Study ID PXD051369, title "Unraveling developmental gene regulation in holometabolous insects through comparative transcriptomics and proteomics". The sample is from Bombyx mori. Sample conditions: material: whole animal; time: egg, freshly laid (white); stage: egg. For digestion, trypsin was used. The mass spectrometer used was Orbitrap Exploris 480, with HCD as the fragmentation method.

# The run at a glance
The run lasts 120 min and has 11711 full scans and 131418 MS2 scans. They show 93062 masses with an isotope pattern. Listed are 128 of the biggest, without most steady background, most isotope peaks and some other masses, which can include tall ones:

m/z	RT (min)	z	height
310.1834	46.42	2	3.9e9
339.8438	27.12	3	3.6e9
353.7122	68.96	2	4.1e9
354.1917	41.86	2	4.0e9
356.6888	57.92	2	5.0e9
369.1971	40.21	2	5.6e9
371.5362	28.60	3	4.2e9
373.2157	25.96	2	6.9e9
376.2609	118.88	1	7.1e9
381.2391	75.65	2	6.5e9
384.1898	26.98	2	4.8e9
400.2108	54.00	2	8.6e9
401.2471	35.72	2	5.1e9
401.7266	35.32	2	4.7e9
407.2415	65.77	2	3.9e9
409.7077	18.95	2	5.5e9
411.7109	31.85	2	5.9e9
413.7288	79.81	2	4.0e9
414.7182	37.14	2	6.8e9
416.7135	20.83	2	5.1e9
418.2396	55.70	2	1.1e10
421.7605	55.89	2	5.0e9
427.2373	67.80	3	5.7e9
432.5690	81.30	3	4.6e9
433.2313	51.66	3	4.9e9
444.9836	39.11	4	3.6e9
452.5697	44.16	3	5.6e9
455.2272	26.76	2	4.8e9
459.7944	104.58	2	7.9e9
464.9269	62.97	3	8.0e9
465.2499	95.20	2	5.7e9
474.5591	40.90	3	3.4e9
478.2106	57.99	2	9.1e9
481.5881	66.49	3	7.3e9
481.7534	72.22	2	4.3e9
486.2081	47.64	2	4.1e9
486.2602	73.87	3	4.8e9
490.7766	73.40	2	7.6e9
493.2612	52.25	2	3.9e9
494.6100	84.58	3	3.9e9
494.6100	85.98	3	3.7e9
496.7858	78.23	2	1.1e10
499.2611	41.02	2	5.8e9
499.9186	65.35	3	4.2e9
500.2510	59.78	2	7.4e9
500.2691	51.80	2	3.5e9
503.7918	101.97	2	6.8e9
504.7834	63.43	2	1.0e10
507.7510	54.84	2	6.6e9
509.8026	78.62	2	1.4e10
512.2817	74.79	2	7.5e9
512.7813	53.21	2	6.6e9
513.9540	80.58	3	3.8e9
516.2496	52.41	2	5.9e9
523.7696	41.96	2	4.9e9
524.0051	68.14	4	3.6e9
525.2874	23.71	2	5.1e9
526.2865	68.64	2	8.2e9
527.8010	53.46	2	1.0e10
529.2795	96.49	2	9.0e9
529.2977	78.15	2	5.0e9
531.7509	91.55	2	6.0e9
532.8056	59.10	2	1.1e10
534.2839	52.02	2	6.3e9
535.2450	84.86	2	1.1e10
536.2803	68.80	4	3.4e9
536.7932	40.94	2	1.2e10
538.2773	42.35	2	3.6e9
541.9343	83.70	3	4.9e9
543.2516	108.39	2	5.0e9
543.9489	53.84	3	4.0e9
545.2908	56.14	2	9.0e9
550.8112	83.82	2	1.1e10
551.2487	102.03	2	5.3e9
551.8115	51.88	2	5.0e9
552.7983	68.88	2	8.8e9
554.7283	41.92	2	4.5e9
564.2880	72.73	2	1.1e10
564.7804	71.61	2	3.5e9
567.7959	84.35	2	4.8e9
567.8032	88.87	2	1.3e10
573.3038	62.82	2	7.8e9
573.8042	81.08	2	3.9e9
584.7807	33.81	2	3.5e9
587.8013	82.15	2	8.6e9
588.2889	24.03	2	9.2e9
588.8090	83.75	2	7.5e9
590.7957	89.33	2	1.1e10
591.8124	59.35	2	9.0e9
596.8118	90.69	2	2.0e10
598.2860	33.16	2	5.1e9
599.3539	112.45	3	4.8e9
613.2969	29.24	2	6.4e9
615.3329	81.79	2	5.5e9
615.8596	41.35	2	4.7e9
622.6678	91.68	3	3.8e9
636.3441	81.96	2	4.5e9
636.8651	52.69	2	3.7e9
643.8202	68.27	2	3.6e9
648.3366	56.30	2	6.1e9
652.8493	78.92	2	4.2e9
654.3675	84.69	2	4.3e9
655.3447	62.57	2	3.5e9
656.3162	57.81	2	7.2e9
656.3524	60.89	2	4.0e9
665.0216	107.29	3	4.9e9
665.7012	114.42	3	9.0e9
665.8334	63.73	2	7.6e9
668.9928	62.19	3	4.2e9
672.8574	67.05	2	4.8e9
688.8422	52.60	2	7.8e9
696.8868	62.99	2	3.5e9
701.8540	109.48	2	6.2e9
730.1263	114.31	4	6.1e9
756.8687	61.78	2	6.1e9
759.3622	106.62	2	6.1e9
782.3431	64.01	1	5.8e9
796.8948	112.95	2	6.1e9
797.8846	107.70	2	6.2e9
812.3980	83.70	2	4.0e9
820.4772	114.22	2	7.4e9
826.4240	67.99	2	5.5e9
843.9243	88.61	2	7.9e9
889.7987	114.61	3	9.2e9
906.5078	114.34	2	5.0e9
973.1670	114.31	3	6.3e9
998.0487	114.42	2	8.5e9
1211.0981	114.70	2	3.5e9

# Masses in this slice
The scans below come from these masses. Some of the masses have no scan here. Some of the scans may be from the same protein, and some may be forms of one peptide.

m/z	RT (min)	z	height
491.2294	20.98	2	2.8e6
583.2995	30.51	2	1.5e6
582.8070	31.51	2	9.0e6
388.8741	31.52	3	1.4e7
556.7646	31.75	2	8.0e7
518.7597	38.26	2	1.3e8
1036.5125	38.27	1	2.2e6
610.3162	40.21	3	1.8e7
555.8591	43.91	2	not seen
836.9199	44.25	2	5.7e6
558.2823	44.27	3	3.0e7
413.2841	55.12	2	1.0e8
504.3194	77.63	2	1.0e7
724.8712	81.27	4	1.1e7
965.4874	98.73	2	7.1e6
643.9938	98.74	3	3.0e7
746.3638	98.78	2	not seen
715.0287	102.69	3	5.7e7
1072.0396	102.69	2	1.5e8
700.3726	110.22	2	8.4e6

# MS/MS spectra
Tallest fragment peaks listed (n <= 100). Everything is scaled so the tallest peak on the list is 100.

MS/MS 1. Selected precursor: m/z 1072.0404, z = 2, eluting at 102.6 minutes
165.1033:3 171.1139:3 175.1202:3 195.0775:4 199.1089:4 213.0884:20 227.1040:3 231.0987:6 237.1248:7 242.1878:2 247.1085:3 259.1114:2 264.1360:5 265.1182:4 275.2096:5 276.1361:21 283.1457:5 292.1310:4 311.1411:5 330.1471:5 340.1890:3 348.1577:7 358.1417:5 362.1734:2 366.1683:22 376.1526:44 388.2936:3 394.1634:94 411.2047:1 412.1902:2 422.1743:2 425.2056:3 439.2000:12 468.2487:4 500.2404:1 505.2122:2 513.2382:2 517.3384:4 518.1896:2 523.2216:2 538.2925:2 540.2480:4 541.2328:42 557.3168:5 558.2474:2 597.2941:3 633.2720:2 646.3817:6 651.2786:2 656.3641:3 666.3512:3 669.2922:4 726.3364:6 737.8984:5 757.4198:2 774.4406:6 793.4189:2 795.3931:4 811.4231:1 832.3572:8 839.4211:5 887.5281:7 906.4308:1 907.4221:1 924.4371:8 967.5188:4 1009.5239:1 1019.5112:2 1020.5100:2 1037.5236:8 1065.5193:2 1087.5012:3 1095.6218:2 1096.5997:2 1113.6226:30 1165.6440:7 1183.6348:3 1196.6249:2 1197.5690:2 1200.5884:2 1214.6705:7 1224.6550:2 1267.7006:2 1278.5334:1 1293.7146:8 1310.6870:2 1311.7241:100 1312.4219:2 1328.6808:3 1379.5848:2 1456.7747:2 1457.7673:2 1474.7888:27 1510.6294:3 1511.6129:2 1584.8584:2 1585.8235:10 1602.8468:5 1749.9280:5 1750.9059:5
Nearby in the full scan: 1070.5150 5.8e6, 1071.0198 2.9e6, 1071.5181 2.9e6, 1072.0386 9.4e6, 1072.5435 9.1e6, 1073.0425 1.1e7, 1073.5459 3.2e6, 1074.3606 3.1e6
Possible identities:
  [Acetyl]-STYFQYPTPELQEELKK: almost certain
Protein: Fructose-bisphosphate aldolase (778467, A0A8R2DMD5)
Annotation: y2 (275.21) | y3 (388.29) | y4 (517.34) | y5 (646.38) | y6 (774.44) | y7 (887.53) | y9 (1113.62) | y9^2+ (557.32) | y10 (1214.67) | y11 (1311.72) | y11^2+ (656.36) | y12 (1474.79) | y12^2+ (737.90) | y13 (1602.85) | y14 (1749.93) | b2 (231.10) | b3 (394.16) | b4 (541.23) | b5 (669.29) | b6 (832.36) | y6-NH3 (757.42) | y9-H2O (1095.62) | y9-NH3 (1096.60) | y11-H2O (1293.71) | y12-H2O (1456.77) | y12-NH3 (1457.77) | y13-NH3 (1585.82) | y13-NH3^2+ (793.42) | b2-H2O (213.09) | b3-H2O (376.15) | b4-H2O (523.22) | b5-H2O (651.28) | a3 (366.17) | a4 (513.24) | internal PT-CO (171.11) | internal PT (199.11) | internal PE (227.10) | internal TY-CO (237.12) | internal LK (242.19) | internal TY-H2O (247.11) | internal QY-CO (264.14) | internal TY (265.12) | internal FQ (276.14) | internal YF-CO (283.15) | internal QY (292.13) | internal YF (311.14) | internal PEL (340.19) | internal YPT (362.17) | internal TYF (412.19) | internal PTPE (425.21) | internal YFQ (439.20) | internal PELQ (468.25) | internal ELQE (500.24) | internal PTPEL (538.29) | internal TYFQ (540.25) | internal PELQE (597.29) | internal PTPELQ (666.35) | internal PELQEE (726.34)

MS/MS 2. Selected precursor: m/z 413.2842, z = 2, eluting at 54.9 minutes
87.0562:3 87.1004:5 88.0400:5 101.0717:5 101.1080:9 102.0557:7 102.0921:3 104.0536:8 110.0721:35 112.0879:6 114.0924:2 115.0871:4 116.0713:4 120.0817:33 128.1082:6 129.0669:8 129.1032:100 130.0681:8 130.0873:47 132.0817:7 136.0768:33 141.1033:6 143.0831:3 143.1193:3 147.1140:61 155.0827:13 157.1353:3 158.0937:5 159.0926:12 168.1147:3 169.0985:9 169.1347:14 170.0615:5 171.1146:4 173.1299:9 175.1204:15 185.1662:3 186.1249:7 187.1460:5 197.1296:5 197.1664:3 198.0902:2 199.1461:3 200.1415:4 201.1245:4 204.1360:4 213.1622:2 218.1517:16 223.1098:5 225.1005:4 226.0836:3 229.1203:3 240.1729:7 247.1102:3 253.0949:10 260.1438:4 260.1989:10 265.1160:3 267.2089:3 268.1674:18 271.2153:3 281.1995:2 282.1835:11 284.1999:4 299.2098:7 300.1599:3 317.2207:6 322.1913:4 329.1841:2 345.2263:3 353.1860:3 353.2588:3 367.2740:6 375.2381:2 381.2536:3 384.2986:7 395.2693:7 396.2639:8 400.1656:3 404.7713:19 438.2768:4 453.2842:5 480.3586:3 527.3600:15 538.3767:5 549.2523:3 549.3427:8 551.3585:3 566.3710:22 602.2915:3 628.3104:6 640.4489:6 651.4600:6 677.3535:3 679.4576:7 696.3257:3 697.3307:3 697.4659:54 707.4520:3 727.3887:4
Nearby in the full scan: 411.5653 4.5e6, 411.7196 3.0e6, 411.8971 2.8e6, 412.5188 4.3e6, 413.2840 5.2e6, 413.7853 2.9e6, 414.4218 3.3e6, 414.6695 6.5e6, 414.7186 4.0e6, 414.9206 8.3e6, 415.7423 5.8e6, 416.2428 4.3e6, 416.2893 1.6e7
Possible identities:
  KGIIPGIK: almost certain
Protein: Fructose-bisphosphate aldolase (778467, A0A8R2DMD5)
Annotation: y1 (147.11) | y2 (260.20) | y3 (317.22) | y5 (527.36) | y6 (640.45) | y7 (697.47) | b2 (186.12) | b3 (299.21) | b6 (566.37) | b7 (679.46) | y1-H2O (129.10) | y1-NH3 (130.09) | y4-H2O (396.26) | b2-H2O (168.11) | b2-NH3 (169.10) | b3-H2O (281.20) | b3-NH3 (282.18) | b4-NH3 (395.27) | b6-NH3 (549.34) | a1 (101.11) | a3 (271.22) | a6 (538.38) | a7 (651.46) | prec-NH3^2+ (404.77) | internal IPG (268.17) | internal GII (284.20) | internal GIIP (381.25)

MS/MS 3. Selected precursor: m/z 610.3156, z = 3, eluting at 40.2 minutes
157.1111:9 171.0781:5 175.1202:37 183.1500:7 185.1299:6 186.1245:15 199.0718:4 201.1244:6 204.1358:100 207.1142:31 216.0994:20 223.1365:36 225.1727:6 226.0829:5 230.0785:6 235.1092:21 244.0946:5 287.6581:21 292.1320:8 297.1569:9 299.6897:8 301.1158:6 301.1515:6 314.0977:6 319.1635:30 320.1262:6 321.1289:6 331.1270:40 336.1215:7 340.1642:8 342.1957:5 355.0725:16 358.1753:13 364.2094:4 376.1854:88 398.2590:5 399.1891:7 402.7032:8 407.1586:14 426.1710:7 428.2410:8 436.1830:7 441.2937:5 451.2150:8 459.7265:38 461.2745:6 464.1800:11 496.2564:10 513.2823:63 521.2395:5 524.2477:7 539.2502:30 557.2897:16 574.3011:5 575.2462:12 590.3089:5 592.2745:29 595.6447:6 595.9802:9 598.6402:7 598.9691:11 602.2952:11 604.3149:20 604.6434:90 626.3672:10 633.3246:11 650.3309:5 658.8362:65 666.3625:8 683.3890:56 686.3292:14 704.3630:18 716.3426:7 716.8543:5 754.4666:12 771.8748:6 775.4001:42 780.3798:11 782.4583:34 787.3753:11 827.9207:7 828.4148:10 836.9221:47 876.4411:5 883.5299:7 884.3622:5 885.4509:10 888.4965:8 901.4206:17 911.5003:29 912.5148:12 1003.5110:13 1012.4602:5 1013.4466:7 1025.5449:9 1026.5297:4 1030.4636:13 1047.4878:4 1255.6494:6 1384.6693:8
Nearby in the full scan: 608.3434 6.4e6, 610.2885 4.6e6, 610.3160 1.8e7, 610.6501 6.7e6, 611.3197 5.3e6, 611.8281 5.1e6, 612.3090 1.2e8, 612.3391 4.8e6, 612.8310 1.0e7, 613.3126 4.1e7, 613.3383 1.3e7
Possible identities:
  RLQDIGVENTEENRR: almost certain
Protein: Fructose-bisphosphate aldolase (778467, A0A8R2DMD5)
Annotation: y1 (175.12) | y3^2+ (223.14) | y4^2+ (287.66) | y6^2+ (402.70) | y7^2+ (459.73) | y8 (1047.49) | y8^2+ (524.25) | y10^2+ (602.30) | y11^2+ (658.84) | y13^2+ (780.38) | y14^2+ (836.92) | b4 (513.28) | b5 (626.37) | b6 (683.39) | b6^2+ (342.20) | b7 (782.46) | b8 (911.50) | b9 (1025.54) | b12 (1384.67) | b14^2+ (827.92) | y1-H2O (157.11) | y3-NH3 (428.24) | y5-NH3 (686.33) | y6-NH3 (787.38) | y7-NH3 (901.42) | y7-NH3^2+ (451.22) | y8-NH3 (1030.46) | y14-NH3^2+ (828.41) | b4-NH3 (496.26) | b6-NH3 (666.36) | a7 (754.47) | prec-H2O^3+ (604.31) | prec-NH3^3+ (604.64) | internal NT (216.10) | internal QD (244.09)

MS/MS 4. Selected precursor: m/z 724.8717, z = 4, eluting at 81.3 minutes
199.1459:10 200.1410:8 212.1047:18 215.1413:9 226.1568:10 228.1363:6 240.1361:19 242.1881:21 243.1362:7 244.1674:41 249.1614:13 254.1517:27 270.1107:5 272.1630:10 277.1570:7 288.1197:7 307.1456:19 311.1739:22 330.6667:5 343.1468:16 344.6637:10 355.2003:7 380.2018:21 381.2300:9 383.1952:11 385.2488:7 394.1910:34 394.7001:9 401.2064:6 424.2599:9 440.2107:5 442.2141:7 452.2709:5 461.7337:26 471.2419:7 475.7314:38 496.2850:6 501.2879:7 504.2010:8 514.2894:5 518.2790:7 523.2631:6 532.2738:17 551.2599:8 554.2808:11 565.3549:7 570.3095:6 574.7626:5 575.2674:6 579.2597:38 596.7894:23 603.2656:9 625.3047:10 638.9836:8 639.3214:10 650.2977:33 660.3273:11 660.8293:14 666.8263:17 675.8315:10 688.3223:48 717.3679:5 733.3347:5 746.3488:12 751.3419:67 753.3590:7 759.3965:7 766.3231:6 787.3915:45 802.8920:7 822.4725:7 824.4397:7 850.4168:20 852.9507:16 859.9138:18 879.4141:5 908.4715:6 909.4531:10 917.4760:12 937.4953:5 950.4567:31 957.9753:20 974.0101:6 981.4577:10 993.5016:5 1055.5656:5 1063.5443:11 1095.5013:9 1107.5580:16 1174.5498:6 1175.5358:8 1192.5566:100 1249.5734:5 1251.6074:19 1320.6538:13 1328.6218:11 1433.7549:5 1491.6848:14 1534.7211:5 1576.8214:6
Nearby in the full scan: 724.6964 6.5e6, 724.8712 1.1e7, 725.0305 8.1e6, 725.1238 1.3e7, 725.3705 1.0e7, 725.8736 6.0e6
Possible identities:
  ALNDHHVYLEGTLLKPNMVTAGQSC[Carbamidomethyl]K: almost certain
Protein: Fructose-bisphosphate aldolase (778467, A0A8R2DMD5)
Annotation: y2 (307.15) | y5 (579.26) | y6 (650.30) | y7 (751.34) | y8 (850.42) | y9 (981.46) | y10 (1095.50) | y11 (1192.56) | y12 (1320.65) | y12^2+ (660.83) | y13^2+ (717.37) | y15^2+ (824.44) | y17^2+ (917.48) | y18^2+ (974.01) | b5 (551.26) | b6 (688.32) | b6^2+ (344.66) | b7 (787.39) | b8 (950.46) | b8^2+ (475.73) | b9 (1063.54) | b9^2+ (532.27) | b10^2+ (596.79) | b11^2+ (625.30) | b12^2+ (675.83) | b14 (1576.82) | y7-H2O (733.33) | y17-H2O^2+ (908.47) | b9-H2O^2+ (523.26) | b12-H2O^2+ (666.83) | a6 (660.33) | a7 (759.40) | internal LN-CO (200.14) | internal PN (212.10) | internal TL (215.14) | internal KP (226.16) | internal LN (228.14) | internal LK (242.19) | internal LE (243.14) | internal YL-CO (249.16) | internal GTL-H2O (254.15) | internal EGT-H2O (270.11) | internal GTL (272.16) | internal YL (277.16) | internal EGT (288.12) | internal PNM (343.15) | internal GTLL (385.25) | internal LEGT (401.21) | internal PNMV (442.21) | internal KPNM (471.24) | internal NDHH (504.20)

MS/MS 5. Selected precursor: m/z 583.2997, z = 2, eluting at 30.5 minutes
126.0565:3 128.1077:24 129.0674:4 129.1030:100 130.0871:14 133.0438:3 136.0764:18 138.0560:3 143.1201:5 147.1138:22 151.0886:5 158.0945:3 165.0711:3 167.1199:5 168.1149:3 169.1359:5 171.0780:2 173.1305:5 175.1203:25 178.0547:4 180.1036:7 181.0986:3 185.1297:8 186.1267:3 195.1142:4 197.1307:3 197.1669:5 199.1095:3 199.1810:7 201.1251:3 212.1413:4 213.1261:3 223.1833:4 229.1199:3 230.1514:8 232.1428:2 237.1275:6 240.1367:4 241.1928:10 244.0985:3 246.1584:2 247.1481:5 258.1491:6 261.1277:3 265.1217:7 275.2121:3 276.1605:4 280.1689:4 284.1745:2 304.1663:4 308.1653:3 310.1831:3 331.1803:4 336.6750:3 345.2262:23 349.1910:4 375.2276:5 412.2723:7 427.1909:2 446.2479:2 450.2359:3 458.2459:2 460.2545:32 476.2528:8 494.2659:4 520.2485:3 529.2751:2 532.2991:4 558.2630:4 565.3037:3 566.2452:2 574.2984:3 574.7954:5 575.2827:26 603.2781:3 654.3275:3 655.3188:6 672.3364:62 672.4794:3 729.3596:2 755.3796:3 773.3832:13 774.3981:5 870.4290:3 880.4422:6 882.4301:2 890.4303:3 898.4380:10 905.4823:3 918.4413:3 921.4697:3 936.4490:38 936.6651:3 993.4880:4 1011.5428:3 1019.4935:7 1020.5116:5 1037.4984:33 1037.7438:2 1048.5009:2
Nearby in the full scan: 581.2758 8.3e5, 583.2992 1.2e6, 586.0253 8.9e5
Possible identities:
  KTYTPN[Deamidated]DVAR: almost certain
Protein: Fructose-bisphosphate aldolase (778467, A0A8R2DMD5)
Annotation: y1 (175.12) | y2 (246.16) | y3 (345.23) | y4 (460.25) | y5 (575.28) | y6 (672.34) | y6^2+ (336.68) | y7 (773.38) | y8 (936.45) | y9 (1037.50) | b2 (230.15) | b4 (494.27) | y1-NH3 (158.09) | y6-H2O (654.33) | y7-H2O (755.38) | y8-H2O (918.44) | y9-H2O (1019.49) | b2-H2O (212.14) | b2-NH3 (213.13) | b4-H2O (476.25) | prec-H2O^2+ (574.30) | internal TP-H2O (181.10) | internal TP (199.11) | internal TY-CO (237.13) | internal TY (265.12) | immonium Y (136.08)

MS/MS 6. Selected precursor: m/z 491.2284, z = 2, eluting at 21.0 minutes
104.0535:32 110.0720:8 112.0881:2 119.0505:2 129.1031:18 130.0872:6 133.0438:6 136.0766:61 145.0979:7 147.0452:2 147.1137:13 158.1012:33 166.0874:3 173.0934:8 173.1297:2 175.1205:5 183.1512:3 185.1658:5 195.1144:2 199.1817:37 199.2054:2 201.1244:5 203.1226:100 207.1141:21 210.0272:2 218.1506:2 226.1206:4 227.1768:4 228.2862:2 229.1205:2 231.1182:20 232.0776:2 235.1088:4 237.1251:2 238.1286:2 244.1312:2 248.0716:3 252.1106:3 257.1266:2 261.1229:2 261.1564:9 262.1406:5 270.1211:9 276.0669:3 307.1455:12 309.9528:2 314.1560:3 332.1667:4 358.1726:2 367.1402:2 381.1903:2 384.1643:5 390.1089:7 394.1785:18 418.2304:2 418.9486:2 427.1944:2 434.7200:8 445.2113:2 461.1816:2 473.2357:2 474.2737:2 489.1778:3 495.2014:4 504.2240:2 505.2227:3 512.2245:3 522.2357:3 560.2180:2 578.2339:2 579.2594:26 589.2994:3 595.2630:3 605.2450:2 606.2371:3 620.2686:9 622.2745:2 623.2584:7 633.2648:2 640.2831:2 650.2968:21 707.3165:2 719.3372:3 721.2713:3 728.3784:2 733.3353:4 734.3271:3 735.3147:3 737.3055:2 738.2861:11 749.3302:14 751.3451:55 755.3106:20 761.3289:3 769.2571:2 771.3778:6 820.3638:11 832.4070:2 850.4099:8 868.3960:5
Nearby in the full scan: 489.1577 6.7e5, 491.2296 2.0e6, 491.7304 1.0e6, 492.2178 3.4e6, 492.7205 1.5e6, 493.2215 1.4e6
Relative to scan 4, this peptide measures about 1915.02 Da lighter. Recurring here: scan 4's y2, y5, y6, y7 and y8.
Possible identities:
  MVTAGQSC[Carbamidomethyl]K: almost certain
Protein: Fructose-bisphosphate aldolase (778467, A0A8R2DMD5)
Annotation: y1 (147.11) | y2 (307.15) | y3 (394.18) | y4 (522.24) | y5 (579.26) | y6 (650.30) | y7 (751.35) | y8 (850.41) | b2 (231.12) | b3 (332.17) | y1-H2O (129.10) | y1-NH3 (130.09) | y4-H2O (504.22) | y6-NH3 (633.26) | y7-H2O (733.34) | y8-H2O (832.41) | b3-H2O (314.16) | a2 (203.12) | internal TA-CO (145.10) | internal TA (173.09) | internal VT-CO (173.13) | internal VT (201.12) | internal SC[Carbamidomethyl] (248.07) | internal AGQ (257.13) | internal TAGQ (358.17) | immonium M (104.05) | immonium C(cam) (133.04)

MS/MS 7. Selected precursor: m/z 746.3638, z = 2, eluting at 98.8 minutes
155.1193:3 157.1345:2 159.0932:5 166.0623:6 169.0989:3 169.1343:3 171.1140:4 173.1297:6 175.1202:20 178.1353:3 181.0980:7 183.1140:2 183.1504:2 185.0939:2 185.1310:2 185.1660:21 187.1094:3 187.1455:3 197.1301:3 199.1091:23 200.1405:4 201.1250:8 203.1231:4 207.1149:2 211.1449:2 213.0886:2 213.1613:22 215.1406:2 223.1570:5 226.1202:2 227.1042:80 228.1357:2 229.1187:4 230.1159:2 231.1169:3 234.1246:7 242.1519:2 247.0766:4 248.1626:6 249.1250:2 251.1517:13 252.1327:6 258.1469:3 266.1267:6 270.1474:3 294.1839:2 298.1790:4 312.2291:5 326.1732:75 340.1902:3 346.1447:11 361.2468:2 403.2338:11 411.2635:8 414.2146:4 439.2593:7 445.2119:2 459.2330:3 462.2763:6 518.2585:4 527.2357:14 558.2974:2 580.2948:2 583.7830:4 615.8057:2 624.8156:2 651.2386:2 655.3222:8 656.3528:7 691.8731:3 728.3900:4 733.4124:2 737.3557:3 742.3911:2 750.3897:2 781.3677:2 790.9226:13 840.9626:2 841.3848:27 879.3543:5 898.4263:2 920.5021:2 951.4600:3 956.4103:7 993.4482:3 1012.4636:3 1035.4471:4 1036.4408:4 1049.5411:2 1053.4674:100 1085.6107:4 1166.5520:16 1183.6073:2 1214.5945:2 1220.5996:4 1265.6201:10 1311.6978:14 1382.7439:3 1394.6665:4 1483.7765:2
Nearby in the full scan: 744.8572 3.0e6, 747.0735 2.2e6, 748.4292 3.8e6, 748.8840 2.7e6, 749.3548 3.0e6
Possible identities:
  PEVLPDGEHDLDR: almost certain
Protein: Fructose-bisphosphate aldolase (778467, A0A8R2DMD5)
Annotation: y1 (175.12) | y3 (403.23) | y4 (518.26) | y5 (655.32) | y7 (841.38) | y8 (956.41) | y9 (1053.47) | y9^2+ (527.24) | y10 (1166.55) | y10^2+ (583.78) | y11 (1265.62) | y12 (1394.67) | b2 (227.10) | b3 (326.17) | b4 (439.26) | y9-H2O (1035.45) | y9-NH3 (1036.44) | a2 (199.11) | a3 (298.18) | a4 (411.26) | prec-H2O^2+ (737.36) | internal LP-CO (183.15) | internal PD-CO (185.09) | internal VL-CO (185.17) | internal EV-CO (201.13) | internal LP (211.14) | internal PD (213.09) | internal VL (213.16) | internal EV (229.12) | internal PDGEHD (651.24)

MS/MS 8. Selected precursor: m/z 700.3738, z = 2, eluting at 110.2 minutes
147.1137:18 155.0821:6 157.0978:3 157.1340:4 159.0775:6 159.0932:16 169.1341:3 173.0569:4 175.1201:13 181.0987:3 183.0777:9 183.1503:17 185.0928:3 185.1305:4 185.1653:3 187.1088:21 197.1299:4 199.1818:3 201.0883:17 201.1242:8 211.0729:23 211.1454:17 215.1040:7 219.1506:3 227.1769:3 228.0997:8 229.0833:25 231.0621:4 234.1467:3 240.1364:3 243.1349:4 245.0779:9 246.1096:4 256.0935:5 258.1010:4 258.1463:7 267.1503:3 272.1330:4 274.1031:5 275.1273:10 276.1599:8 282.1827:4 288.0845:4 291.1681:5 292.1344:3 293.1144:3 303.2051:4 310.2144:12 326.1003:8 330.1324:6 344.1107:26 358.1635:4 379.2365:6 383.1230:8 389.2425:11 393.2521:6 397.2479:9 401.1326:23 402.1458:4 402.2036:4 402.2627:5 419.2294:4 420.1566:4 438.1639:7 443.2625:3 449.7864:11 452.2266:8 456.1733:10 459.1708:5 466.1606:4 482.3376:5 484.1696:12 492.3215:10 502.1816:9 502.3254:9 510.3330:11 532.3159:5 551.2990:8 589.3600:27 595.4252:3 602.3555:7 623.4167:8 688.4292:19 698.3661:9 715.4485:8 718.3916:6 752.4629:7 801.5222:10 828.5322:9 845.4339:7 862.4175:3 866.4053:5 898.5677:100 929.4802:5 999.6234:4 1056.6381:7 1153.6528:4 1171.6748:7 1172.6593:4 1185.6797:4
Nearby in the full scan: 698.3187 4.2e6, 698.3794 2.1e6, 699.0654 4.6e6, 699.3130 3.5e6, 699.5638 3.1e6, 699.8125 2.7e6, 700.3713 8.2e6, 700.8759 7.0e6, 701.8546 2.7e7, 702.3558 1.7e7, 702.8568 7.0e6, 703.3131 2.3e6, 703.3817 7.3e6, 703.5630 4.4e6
Possible identities:
  [Acetyl]-ADDGTPLVSLLEK: more likely than not
Protein: Fructose-bisphosphate aldolase (778467, A0A8R2DMD5), if the peptide is right
Annotation: y1 (147.11) | y2 (276.16) | y3 (389.24) | y4 (502.33) | y5 (589.36) | y6 (688.43) | y7 (801.52) | y8 (898.57) | y8^2+ (449.79) | y9 (999.62) | y10 (1056.64) | y11 (1171.67) | b2 (229.08) | b3 (344.11) | b4 (401.13) | b5 (502.18) | y2-H2O (258.15) | y11-H2O (1153.65) | b2-H2O (211.07) | b3-H2O (326.10) | b4-H2O (383.12) | b5-H2O (484.17) | a2 (201.09) | internal GT (159.08) | internal DG (173.06) | internal PL-CO (183.15) | internal VS (187.11) | internal LL-CO (199.18) | internal SL (201.12) | internal PL (211.15) | internal LL (227.18) | internal DD (231.06) | internal LE (243.13) | internal DGT-H2O (256.09) | internal DGT (274.10) | internal DDG (288.08) | internal PLV (310.21) | internal PLVS (397.25) | internal PLVSL (510.33) | internal PLVSLL (623.42)

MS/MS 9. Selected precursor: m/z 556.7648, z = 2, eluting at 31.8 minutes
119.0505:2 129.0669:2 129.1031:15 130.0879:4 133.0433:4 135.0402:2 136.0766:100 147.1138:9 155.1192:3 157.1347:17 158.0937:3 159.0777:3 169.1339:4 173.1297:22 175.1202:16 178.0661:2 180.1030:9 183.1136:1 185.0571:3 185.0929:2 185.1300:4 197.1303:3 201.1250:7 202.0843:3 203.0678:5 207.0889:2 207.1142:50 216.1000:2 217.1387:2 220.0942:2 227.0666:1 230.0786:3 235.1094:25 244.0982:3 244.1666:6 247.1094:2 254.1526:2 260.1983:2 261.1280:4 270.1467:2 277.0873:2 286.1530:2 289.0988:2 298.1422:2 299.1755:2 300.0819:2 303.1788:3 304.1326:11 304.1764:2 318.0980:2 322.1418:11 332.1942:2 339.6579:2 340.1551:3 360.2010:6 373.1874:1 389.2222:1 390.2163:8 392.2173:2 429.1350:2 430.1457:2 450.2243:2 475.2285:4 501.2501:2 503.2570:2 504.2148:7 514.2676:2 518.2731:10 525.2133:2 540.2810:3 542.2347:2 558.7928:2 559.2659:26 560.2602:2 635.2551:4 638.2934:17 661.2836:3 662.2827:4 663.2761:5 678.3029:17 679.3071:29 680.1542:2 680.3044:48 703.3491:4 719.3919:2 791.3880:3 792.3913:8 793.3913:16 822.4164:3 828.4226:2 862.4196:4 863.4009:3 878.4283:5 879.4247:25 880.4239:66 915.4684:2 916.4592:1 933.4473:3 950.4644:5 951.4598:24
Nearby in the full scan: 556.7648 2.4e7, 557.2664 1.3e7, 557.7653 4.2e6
Possible identities:
  YASIC[Carbamidomethyl]QSQR: almost certain
Protein: Fructose-bisphosphate aldolase (778467, A0A8R2DMD5)
Annotation: y1 (175.12) | y2 (303.18) | y3 (390.22) | y4 (518.27) | y5 (678.30) | y5^2+ (339.66) | y6 (791.39) | y7 (878.43) | y8^2+ (475.23) | b2 (235.11) | b3 (322.14) | y1-NH3 (158.09) | y2-NH3 (286.15) | y3-NH3 (373.19) | y4-NH3 (501.25) | y5-NH3 (661.28) | b3-H2O (304.13) | a2 (207.11) | immonium C(cam) (133.04) | immonium Y (136.08)

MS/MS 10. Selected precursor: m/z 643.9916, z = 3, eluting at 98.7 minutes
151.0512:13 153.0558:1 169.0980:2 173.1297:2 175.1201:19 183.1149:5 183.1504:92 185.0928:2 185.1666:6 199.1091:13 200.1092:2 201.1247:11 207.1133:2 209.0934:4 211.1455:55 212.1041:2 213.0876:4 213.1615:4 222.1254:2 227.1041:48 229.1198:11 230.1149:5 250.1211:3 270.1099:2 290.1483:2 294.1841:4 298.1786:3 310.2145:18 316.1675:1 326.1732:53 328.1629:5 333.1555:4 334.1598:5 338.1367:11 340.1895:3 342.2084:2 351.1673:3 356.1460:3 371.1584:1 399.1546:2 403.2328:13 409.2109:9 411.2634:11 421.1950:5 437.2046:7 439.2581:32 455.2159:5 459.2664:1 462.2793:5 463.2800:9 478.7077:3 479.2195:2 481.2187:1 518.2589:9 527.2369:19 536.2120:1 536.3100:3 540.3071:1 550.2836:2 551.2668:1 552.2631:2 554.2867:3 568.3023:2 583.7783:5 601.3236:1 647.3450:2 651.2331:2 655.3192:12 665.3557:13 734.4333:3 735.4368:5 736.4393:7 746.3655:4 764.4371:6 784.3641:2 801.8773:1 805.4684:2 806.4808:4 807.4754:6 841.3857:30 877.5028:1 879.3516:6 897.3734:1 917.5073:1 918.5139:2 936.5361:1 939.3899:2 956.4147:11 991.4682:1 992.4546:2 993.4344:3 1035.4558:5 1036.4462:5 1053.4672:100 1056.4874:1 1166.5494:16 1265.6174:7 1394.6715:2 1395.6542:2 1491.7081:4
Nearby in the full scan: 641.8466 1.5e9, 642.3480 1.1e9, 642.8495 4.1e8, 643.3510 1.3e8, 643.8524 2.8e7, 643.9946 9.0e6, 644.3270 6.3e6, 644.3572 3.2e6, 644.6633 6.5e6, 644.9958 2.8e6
Against scan 7, this peptide measures about 438.24 Da heavier. Recurring here: scan 7's y7, y8, y9, y9^2+, y10, y10^2+, y11 and y12. Shifted by that mass: scan 7's b2 to 665.36 (b6 here), b4 to 877.50 (b8 here).
Possible identities:
  PIVEPEVLPDGEHDLDR: almost certain
Protein: Fructose-bisphosphate aldolase (778467, A0A8R2DMD5)
Annotation: y1 (175.12) | y2 (290.15) | y3 (403.23) | y4 (518.26) | y5 (655.32) | y5^2+ (328.16) | y6 (784.36) | y7 (841.39) | y7^2+ (421.20) | y8 (956.41) | y8^2+ (478.71) | y9 (1053.47) | y9^2+ (527.24) | y10 (1166.55) | y10^2+ (583.78) | y11 (1265.62) | y12 (1394.67) | y13 (1491.71) | y13^2+ (746.37) | b2 (211.15) | b3 (310.21) | b4 (439.26) | b5 (536.31) | b6 (665.36) | b8 (877.50) | y8-NH3 (939.39) | y9-H2O (1035.46) | y9-NH3 (1036.45) | y14-H2O^2+ (801.88) | b6-H2O (647.35) | a2 (183.15) | a4 (411.26) | internal PD-CO (185.09) | internal IV-CO (185.17) | internal EP-CO (199.11) | internal VE-CO (201.12) | internal EP-H2O (209.09) | internal PD (213.09) | internal IV (213.16) | internal EP (227.10) | internal VE (229.12) | internal PDG (270.11) | internal VEP (326.17) | internal EPE-H2O (338.14) | internal EPE (356.15) | internal PDGE (399.15) | internal VEPE (455.22) | internal PDGEH (536.21)

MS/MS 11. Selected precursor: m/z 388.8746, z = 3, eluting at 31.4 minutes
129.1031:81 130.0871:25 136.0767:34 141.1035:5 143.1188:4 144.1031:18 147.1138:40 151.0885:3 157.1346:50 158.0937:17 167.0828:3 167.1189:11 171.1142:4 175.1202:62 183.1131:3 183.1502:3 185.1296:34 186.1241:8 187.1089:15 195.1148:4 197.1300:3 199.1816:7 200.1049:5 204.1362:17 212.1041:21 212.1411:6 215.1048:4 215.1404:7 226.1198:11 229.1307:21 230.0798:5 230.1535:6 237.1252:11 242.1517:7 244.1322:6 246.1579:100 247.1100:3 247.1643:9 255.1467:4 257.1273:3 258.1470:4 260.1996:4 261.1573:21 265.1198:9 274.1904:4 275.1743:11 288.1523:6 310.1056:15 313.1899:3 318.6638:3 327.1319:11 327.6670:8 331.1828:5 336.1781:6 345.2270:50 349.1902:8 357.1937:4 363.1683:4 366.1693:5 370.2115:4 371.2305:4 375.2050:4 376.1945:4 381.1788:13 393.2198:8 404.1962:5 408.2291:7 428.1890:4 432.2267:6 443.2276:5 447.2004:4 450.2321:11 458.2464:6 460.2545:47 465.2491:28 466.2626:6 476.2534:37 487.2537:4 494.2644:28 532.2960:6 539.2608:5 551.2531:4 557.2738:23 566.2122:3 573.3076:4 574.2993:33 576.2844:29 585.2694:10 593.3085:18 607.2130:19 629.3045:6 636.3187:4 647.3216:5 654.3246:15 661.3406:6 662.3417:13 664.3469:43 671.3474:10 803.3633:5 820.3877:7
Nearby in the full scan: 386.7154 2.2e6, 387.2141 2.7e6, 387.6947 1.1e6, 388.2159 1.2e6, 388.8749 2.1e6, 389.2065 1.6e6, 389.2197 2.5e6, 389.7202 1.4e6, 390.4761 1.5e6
Compared with scan 5, the neutral mass is about 0.98 Da lighter. Shared peaks include scan 5's b2, b4, y1, y2, y3 and y4. Shifted by that mass, divided by the ion's charge: scan 5's y5 to 574.30, y6 to 671.35, y6^2+ to 336.18.
Possible identities:
  KTYTPNDVAR: almost certain
Protein: Fructose-bisphosphate aldolase (778467, A0A8R2DMD5)
Annotation: y1 (175.12) | y2 (246.16) | y3 (345.23) | y4 (460.25) | y5 (574.30) | y6 (671.35) | y6^2+ (336.18) | b2 (230.15) | b3 (393.22) | b4 (494.26) | b7 (820.39) | y1-NH3 (158.09) | y2-NH3 (229.13) | y4-NH3 (443.23) | y5-NH3 (557.27) | y6-NH3 (654.32) | y6-NH3^2+ (327.67) | b2-H2O (212.14) | b3-H2O (375.21) | b4-H2O (476.25) | b5-H2O (573.31) | b7-NH3 (803.36) | internal PND (327.13) | internal TYT (366.17) | immonium Y (136.08)
Apparently also in the isolation window: LAQGFNK, 2+, precursor 389.22. Ions: y1 (147.11) | b2 (185.13) | y2 (261.16) | b3 (313.19) | b4 (370.21) | y3 (408.23) | y4 (465.25) | y5 (593.31) | y6 (664.35)

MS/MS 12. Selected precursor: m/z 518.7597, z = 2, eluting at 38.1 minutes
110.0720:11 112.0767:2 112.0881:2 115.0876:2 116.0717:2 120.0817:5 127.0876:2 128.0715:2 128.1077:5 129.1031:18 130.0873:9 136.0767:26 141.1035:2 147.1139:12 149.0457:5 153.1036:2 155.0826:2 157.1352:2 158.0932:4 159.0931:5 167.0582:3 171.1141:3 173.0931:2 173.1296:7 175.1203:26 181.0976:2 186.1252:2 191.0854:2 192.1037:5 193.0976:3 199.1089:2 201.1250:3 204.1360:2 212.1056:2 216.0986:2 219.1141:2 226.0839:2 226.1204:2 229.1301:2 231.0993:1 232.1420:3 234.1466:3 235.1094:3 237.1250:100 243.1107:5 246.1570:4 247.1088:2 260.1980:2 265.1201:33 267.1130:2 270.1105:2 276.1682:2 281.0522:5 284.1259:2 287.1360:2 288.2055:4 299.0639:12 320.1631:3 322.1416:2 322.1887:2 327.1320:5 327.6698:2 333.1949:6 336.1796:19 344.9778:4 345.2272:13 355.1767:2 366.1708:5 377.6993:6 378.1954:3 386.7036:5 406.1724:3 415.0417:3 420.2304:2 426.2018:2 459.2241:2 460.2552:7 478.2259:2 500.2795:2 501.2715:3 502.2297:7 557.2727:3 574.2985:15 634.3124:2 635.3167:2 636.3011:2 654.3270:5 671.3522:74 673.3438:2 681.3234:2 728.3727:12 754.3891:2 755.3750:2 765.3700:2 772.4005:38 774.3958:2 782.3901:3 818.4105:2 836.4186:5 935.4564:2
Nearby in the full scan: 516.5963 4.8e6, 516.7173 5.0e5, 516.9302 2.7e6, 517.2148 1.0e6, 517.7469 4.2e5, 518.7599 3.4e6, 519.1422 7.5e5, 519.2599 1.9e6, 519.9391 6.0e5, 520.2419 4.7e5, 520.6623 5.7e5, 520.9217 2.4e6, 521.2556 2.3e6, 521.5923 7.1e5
Against scan 11, this peptide measures about 128.10 Da lighter. Recurring here: that scan's y1, y2, y3, y4, y5, y6 and y6^2+. Shifted by that mass: scan 11's b3 to 265.12 (b2 here), b4 to 366.17 (b3 here).
Possible identities:
  TYTPNDVAR: almost certain
Protein: Fructose-bisphosphate aldolase (778467, A0A8R2DMD5)
Annotation: y1 (175.12) | y2 (246.16) | y3 (345.23) | y4 (460.26) | y5 (574.30) | y6 (671.35) | y6^2+ (336.18) | y7 (772.40) | y7^2+ (386.70) | y8 (935.46) | b2 (265.12) | b3 (366.17) | y1-NH3 (158.09) | y2-NH3 (229.13) | y5-NH3 (557.27) | y6-NH3 (654.33) | y6-NH3^2+ (327.67) | y7-H2O (754.39) | y7-NH3 (755.38) | y7-H2O^2+ (377.70) | b2-H2O (247.11) | a2 (237.13) | internal VA (171.11) | internal TP-H2O (181.10) | internal TP (199.11) | internal PN (212.11) | internal PND (327.13) | internal PNDV (426.20) | immonium R-NH3 (112.09) | immonium Y (136.08)

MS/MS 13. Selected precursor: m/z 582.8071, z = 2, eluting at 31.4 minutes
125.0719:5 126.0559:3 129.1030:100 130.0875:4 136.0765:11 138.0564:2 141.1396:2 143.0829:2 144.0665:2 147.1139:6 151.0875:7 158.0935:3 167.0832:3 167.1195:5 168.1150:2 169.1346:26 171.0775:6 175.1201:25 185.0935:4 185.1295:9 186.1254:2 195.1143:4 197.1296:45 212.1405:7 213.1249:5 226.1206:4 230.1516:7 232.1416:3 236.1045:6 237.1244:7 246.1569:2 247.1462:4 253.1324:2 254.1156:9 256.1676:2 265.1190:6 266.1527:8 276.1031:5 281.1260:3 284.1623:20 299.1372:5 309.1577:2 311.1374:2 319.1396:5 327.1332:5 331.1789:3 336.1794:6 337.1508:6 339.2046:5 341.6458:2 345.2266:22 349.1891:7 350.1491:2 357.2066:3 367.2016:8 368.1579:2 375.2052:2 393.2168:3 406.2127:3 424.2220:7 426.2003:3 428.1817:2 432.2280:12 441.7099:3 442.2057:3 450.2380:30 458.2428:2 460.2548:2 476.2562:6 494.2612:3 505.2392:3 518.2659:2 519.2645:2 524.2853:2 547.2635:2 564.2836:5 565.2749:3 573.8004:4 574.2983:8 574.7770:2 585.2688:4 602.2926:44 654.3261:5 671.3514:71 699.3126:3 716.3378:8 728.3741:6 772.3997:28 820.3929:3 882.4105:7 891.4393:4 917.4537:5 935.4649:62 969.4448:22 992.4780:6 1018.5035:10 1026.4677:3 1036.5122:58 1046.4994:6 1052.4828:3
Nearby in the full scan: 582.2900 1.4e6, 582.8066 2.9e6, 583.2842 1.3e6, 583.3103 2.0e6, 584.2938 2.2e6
Same neutral mass as scan 11, at another charge and at about the same time. The peaks in common include that scan's b7, y1, y2, y3, y4, y5, y6 and y6^2+.
Possible identities:
  KTYTPNDVAR: almost certain
Protein: Fructose-bisphosphate aldolase (778467, A0A8R2DMD5)
Annotation: y1 (175.12) | y2 (246.16) | y3 (345.23) | y4 (460.25) | y5 (574.30) | y6 (671.35) | y6^2+ (336.18) | y7 (772.40) | y8 (935.46) | y9 (1036.51) | b2 (230.15) | b3 (393.22) | b4 (494.26) | b7 (820.39) | y1-NH3 (158.09) | y6-NH3 (654.33) | y8-H2O (917.45) | y9-H2O (1018.50) | b2-H2O (212.14) | b2-NH3 (213.12) | b3-H2O (375.21) | b4-H2O (476.26) | prec-H2O^2+ (573.80) | internal PND (327.13) | internal PNDV (426.20) | internal TPND (428.18) | immonium Y (136.08)

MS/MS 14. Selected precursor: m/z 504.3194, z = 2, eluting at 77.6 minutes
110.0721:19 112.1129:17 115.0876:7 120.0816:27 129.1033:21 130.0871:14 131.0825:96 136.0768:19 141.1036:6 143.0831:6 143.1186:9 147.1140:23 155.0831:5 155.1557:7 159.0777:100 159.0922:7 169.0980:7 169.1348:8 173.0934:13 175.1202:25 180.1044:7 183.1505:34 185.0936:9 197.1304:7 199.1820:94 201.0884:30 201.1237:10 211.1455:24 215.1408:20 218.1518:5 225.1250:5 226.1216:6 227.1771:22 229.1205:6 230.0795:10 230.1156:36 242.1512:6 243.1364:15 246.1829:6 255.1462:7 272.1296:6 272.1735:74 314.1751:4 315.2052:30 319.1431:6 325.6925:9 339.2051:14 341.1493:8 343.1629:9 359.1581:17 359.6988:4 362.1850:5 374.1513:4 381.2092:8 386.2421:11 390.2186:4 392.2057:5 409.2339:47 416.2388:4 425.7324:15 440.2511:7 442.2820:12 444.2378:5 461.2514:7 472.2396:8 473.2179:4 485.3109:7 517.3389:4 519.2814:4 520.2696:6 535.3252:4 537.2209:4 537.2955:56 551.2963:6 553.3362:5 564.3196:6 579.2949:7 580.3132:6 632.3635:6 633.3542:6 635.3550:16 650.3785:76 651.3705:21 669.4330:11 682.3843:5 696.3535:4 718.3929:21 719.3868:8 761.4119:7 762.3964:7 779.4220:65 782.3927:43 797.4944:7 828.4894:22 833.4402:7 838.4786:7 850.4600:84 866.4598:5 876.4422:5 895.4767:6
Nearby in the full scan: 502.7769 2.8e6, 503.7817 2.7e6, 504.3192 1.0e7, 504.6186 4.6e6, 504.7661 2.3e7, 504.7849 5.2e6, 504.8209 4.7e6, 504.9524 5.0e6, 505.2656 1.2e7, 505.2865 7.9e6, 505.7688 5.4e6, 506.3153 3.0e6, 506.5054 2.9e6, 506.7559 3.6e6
Possible identities:
  [Delta:H(2)C(2)]-IAQAIVAPAK: about even
Protein: Fructose-bisphosphate aldolase (778467, A0A8R2DMD5), if the peptide is right
Annotation: y1 (147.11) | y2 (218.15) | y3 (315.21) | y4 (386.24) | y5 (485.31) | y7 (669.43) | y8 (797.49) | b2 (211.15) | b3 (339.21) | y1-H2O (129.10) | y1-NH3 (130.09) | y2-NH3 (201.12) | a1 (112.11) | a2 (183.15)

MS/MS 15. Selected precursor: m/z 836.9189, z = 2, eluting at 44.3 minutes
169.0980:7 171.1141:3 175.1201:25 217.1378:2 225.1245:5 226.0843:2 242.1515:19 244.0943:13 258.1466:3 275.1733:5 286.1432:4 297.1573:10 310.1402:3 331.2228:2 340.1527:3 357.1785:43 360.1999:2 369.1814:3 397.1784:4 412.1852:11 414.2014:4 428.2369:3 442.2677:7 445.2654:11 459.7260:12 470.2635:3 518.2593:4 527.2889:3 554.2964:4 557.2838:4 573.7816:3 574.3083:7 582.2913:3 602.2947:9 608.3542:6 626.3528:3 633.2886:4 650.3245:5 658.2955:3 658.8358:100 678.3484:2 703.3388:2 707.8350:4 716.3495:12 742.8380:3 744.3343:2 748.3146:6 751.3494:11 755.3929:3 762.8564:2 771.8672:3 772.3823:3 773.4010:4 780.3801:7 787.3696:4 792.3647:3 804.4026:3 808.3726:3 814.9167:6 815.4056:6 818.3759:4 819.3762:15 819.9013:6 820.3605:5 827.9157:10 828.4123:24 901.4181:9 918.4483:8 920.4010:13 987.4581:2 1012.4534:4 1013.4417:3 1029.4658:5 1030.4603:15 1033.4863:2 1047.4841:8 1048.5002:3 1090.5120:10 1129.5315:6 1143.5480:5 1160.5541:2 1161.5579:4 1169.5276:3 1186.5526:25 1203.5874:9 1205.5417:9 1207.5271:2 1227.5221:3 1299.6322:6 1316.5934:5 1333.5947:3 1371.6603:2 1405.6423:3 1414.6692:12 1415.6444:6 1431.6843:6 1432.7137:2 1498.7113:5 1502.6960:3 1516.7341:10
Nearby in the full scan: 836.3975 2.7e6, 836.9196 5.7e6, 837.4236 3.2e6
Relative to scan 3, the neutral mass is about 156.10 Da lighter. The peaks in common include that scan's y1, y7^2+, y8, y10^2+, y11^2+ and y13^2+. Shifted by that mass: scan 3's b4 to 357.18 (b3 here), b5 to 470.26 (b4 here), b6 to 527.29 (b5 here), b7 to 626.35 (b6 here), b8 to 755.39 (b7 here).
Possible identities:
  LQDIGVENTEENRR: almost certain
Protein: Fructose-bisphosphate aldolase (778467, A0A8R2DMD5)
Annotation: y1 (175.12) | y2 (331.22) | y3 (445.27) | y4 (574.31) | y6 (804.40) | y7 (918.45) | y7^2+ (459.73) | y8 (1047.48) | y9^2+ (573.78) | y10 (1203.59) | y10^2+ (602.29) | y11^2+ (658.84) | y12 (1431.68) | y12^2+ (716.35) | y13^2+ (780.38) | b2 (242.15) | b3 (357.18) | b4 (470.26) | b5 (527.29) | b6 (626.35) | b7 (755.39) | b13 (1498.71) | y3-NH3 (428.24) | y4-NH3 (557.28) | y6-NH3 (787.37) | y7-NH3 (901.42) | y8-H2O (1029.47) | y8-NH3 (1030.46) | y9-NH3 (1129.53) | y10-NH3 (1186.55) | y11-NH3 (1299.63) | y11-NH3^2+ (650.32) | y12-NH3 (1414.67) | y12-NH3^2+ (707.84) | y13-NH3^2+ (771.87) | b2-NH3 (225.12) | b3-NH3 (340.15) | a4 (442.27) | prec-H2O^2+ (827.92) | prec-NH3^2+ (828.41) | internal IG (171.11) | internal QD (244.09) | internal DIG (286.14) | internal QDIG (414.20)

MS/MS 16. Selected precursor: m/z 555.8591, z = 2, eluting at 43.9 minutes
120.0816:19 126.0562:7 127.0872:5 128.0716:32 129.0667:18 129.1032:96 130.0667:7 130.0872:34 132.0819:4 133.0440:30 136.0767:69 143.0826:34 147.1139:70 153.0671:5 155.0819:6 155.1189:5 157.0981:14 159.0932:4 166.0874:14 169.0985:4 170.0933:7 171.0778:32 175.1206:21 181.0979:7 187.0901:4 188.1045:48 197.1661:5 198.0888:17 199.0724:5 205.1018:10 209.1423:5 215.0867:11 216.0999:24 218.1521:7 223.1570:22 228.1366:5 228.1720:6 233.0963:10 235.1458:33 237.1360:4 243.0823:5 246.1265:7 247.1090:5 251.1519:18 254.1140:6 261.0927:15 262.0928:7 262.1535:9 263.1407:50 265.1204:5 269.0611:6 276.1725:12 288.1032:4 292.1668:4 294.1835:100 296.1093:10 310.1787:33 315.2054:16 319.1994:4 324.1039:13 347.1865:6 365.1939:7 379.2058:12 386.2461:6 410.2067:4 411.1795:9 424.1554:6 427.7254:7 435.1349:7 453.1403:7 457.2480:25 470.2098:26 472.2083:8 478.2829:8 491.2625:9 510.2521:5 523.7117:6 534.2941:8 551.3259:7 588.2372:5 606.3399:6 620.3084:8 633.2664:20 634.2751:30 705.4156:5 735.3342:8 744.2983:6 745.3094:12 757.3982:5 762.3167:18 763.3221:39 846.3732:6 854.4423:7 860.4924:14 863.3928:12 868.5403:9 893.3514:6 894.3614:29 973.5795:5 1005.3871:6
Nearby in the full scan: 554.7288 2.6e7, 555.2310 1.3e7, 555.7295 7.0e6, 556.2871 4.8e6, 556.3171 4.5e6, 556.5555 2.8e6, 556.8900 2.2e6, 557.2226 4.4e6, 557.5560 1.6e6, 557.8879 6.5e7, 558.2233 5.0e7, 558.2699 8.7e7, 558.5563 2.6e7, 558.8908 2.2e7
Possible identities:
  KIAQAIVAPAK via the M+1 peak: more likely than not
Protein: Fructose-bisphosphate aldolase (778467, A0A8R2DMD5), if the peptide is right
Annotation: y1 (147.11) | y2 (218.15) | y3 (315.21) | y4 (386.25) | y9 (868.54) | y1-H2O (129.10) | y1-NH3 (130.09)

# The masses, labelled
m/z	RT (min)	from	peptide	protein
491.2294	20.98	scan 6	MVTAGQSC[Carbamidomethyl]K	Fructose-bisphosphate aldolase (A0A8R2DMD5)
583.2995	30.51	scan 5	KTYTPN[Deamidated]DVAR	Fructose-bisphosphate aldolase (A0A8R2DMD5)
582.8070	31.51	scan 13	KTYTPNDVAR	Fructose-bisphosphate aldolase (A0A8R2DMD5)
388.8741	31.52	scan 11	KTYTPNDVAR	Fructose-bisphosphate aldolase (A0A8R2DMD5)
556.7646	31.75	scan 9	YASIC[Carbamidomethyl]QSQR	Fructose-bisphosphate aldolase (A0A8R2DMD5)
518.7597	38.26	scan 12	TYTPNDVAR	Fructose-bisphosphate aldolase (A0A8R2DMD5)
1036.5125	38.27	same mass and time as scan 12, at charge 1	TYTPNDVAR	Fructose-bisphosphate aldolase (A0A8R2DMD5)
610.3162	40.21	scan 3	RLQDIGVENTEENRR	Fructose-bisphosphate aldolase (A0A8R2DMD5)
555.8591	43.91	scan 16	KIAQAIVAPAK via the M+1 peak (uncertain)	Fructose-bisphosphate aldolase (A0A8R2DMD5), if the peptide is right
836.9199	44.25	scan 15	LQDIGVENTEENRR	Fructose-bisphosphate aldolase (A0A8R2DMD5)
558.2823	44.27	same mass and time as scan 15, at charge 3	LQDIGVENTEENRR	Fructose-bisphosphate aldolase (A0A8R2DMD5)
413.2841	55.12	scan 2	KGIIPGIK	Fructose-bisphosphate aldolase (A0A8R2DMD5)
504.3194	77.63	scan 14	[Delta:H(2)C(2)]-IAQAIVAPAK (only a guess)	Fructose-bisphosphate aldolase (A0A8R2DMD5), if the peptide is right
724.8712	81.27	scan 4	ALNDHHVYLEGTLLKPNMVTAGQSC[Carbamidomethyl]K	Fructose-bisphosphate aldolase (A0A8R2DMD5)
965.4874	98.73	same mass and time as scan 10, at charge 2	PIVEPEVLPDGEHDLDR	Fructose-bisphosphate aldolase (A0A8R2DMD5)
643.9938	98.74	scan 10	PIVEPEVLPDGEHDLDR	Fructose-bisphosphate aldolase (A0A8R2DMD5)
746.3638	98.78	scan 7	PEVLPDGEHDLDR	Fructose-bisphosphate aldolase (A0A8R2DMD5)
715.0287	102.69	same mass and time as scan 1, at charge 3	[Acetyl]-STYFQYPTPELQEELKK	Fructose-bisphosphate aldolase (A0A8R2DMD5)
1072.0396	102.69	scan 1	[Acetyl]-STYFQYPTPELQEELKK	Fructose-bisphosphate aldolase (A0A8R2DMD5)
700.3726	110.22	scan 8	[Acetyl]-ADDGTPLVSLLEK (uncertain)	Fructose-bisphosphate aldolase (A0A8R2DMD5), if the peptide is right

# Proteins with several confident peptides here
- Scans 1, 2, 3, 4, 5, 6, 7, 9, 10, 11, 12, 13 and 15: 11 peptides of Fructose-bisphosphate aldolase (778467, A0A8R2DMD5). These scans cover residues 30-46, 71-85, 129-136, 202-210, 213-229 and 244-279 of its 417 residues. Scans 8, 14 and 16 may belong here too.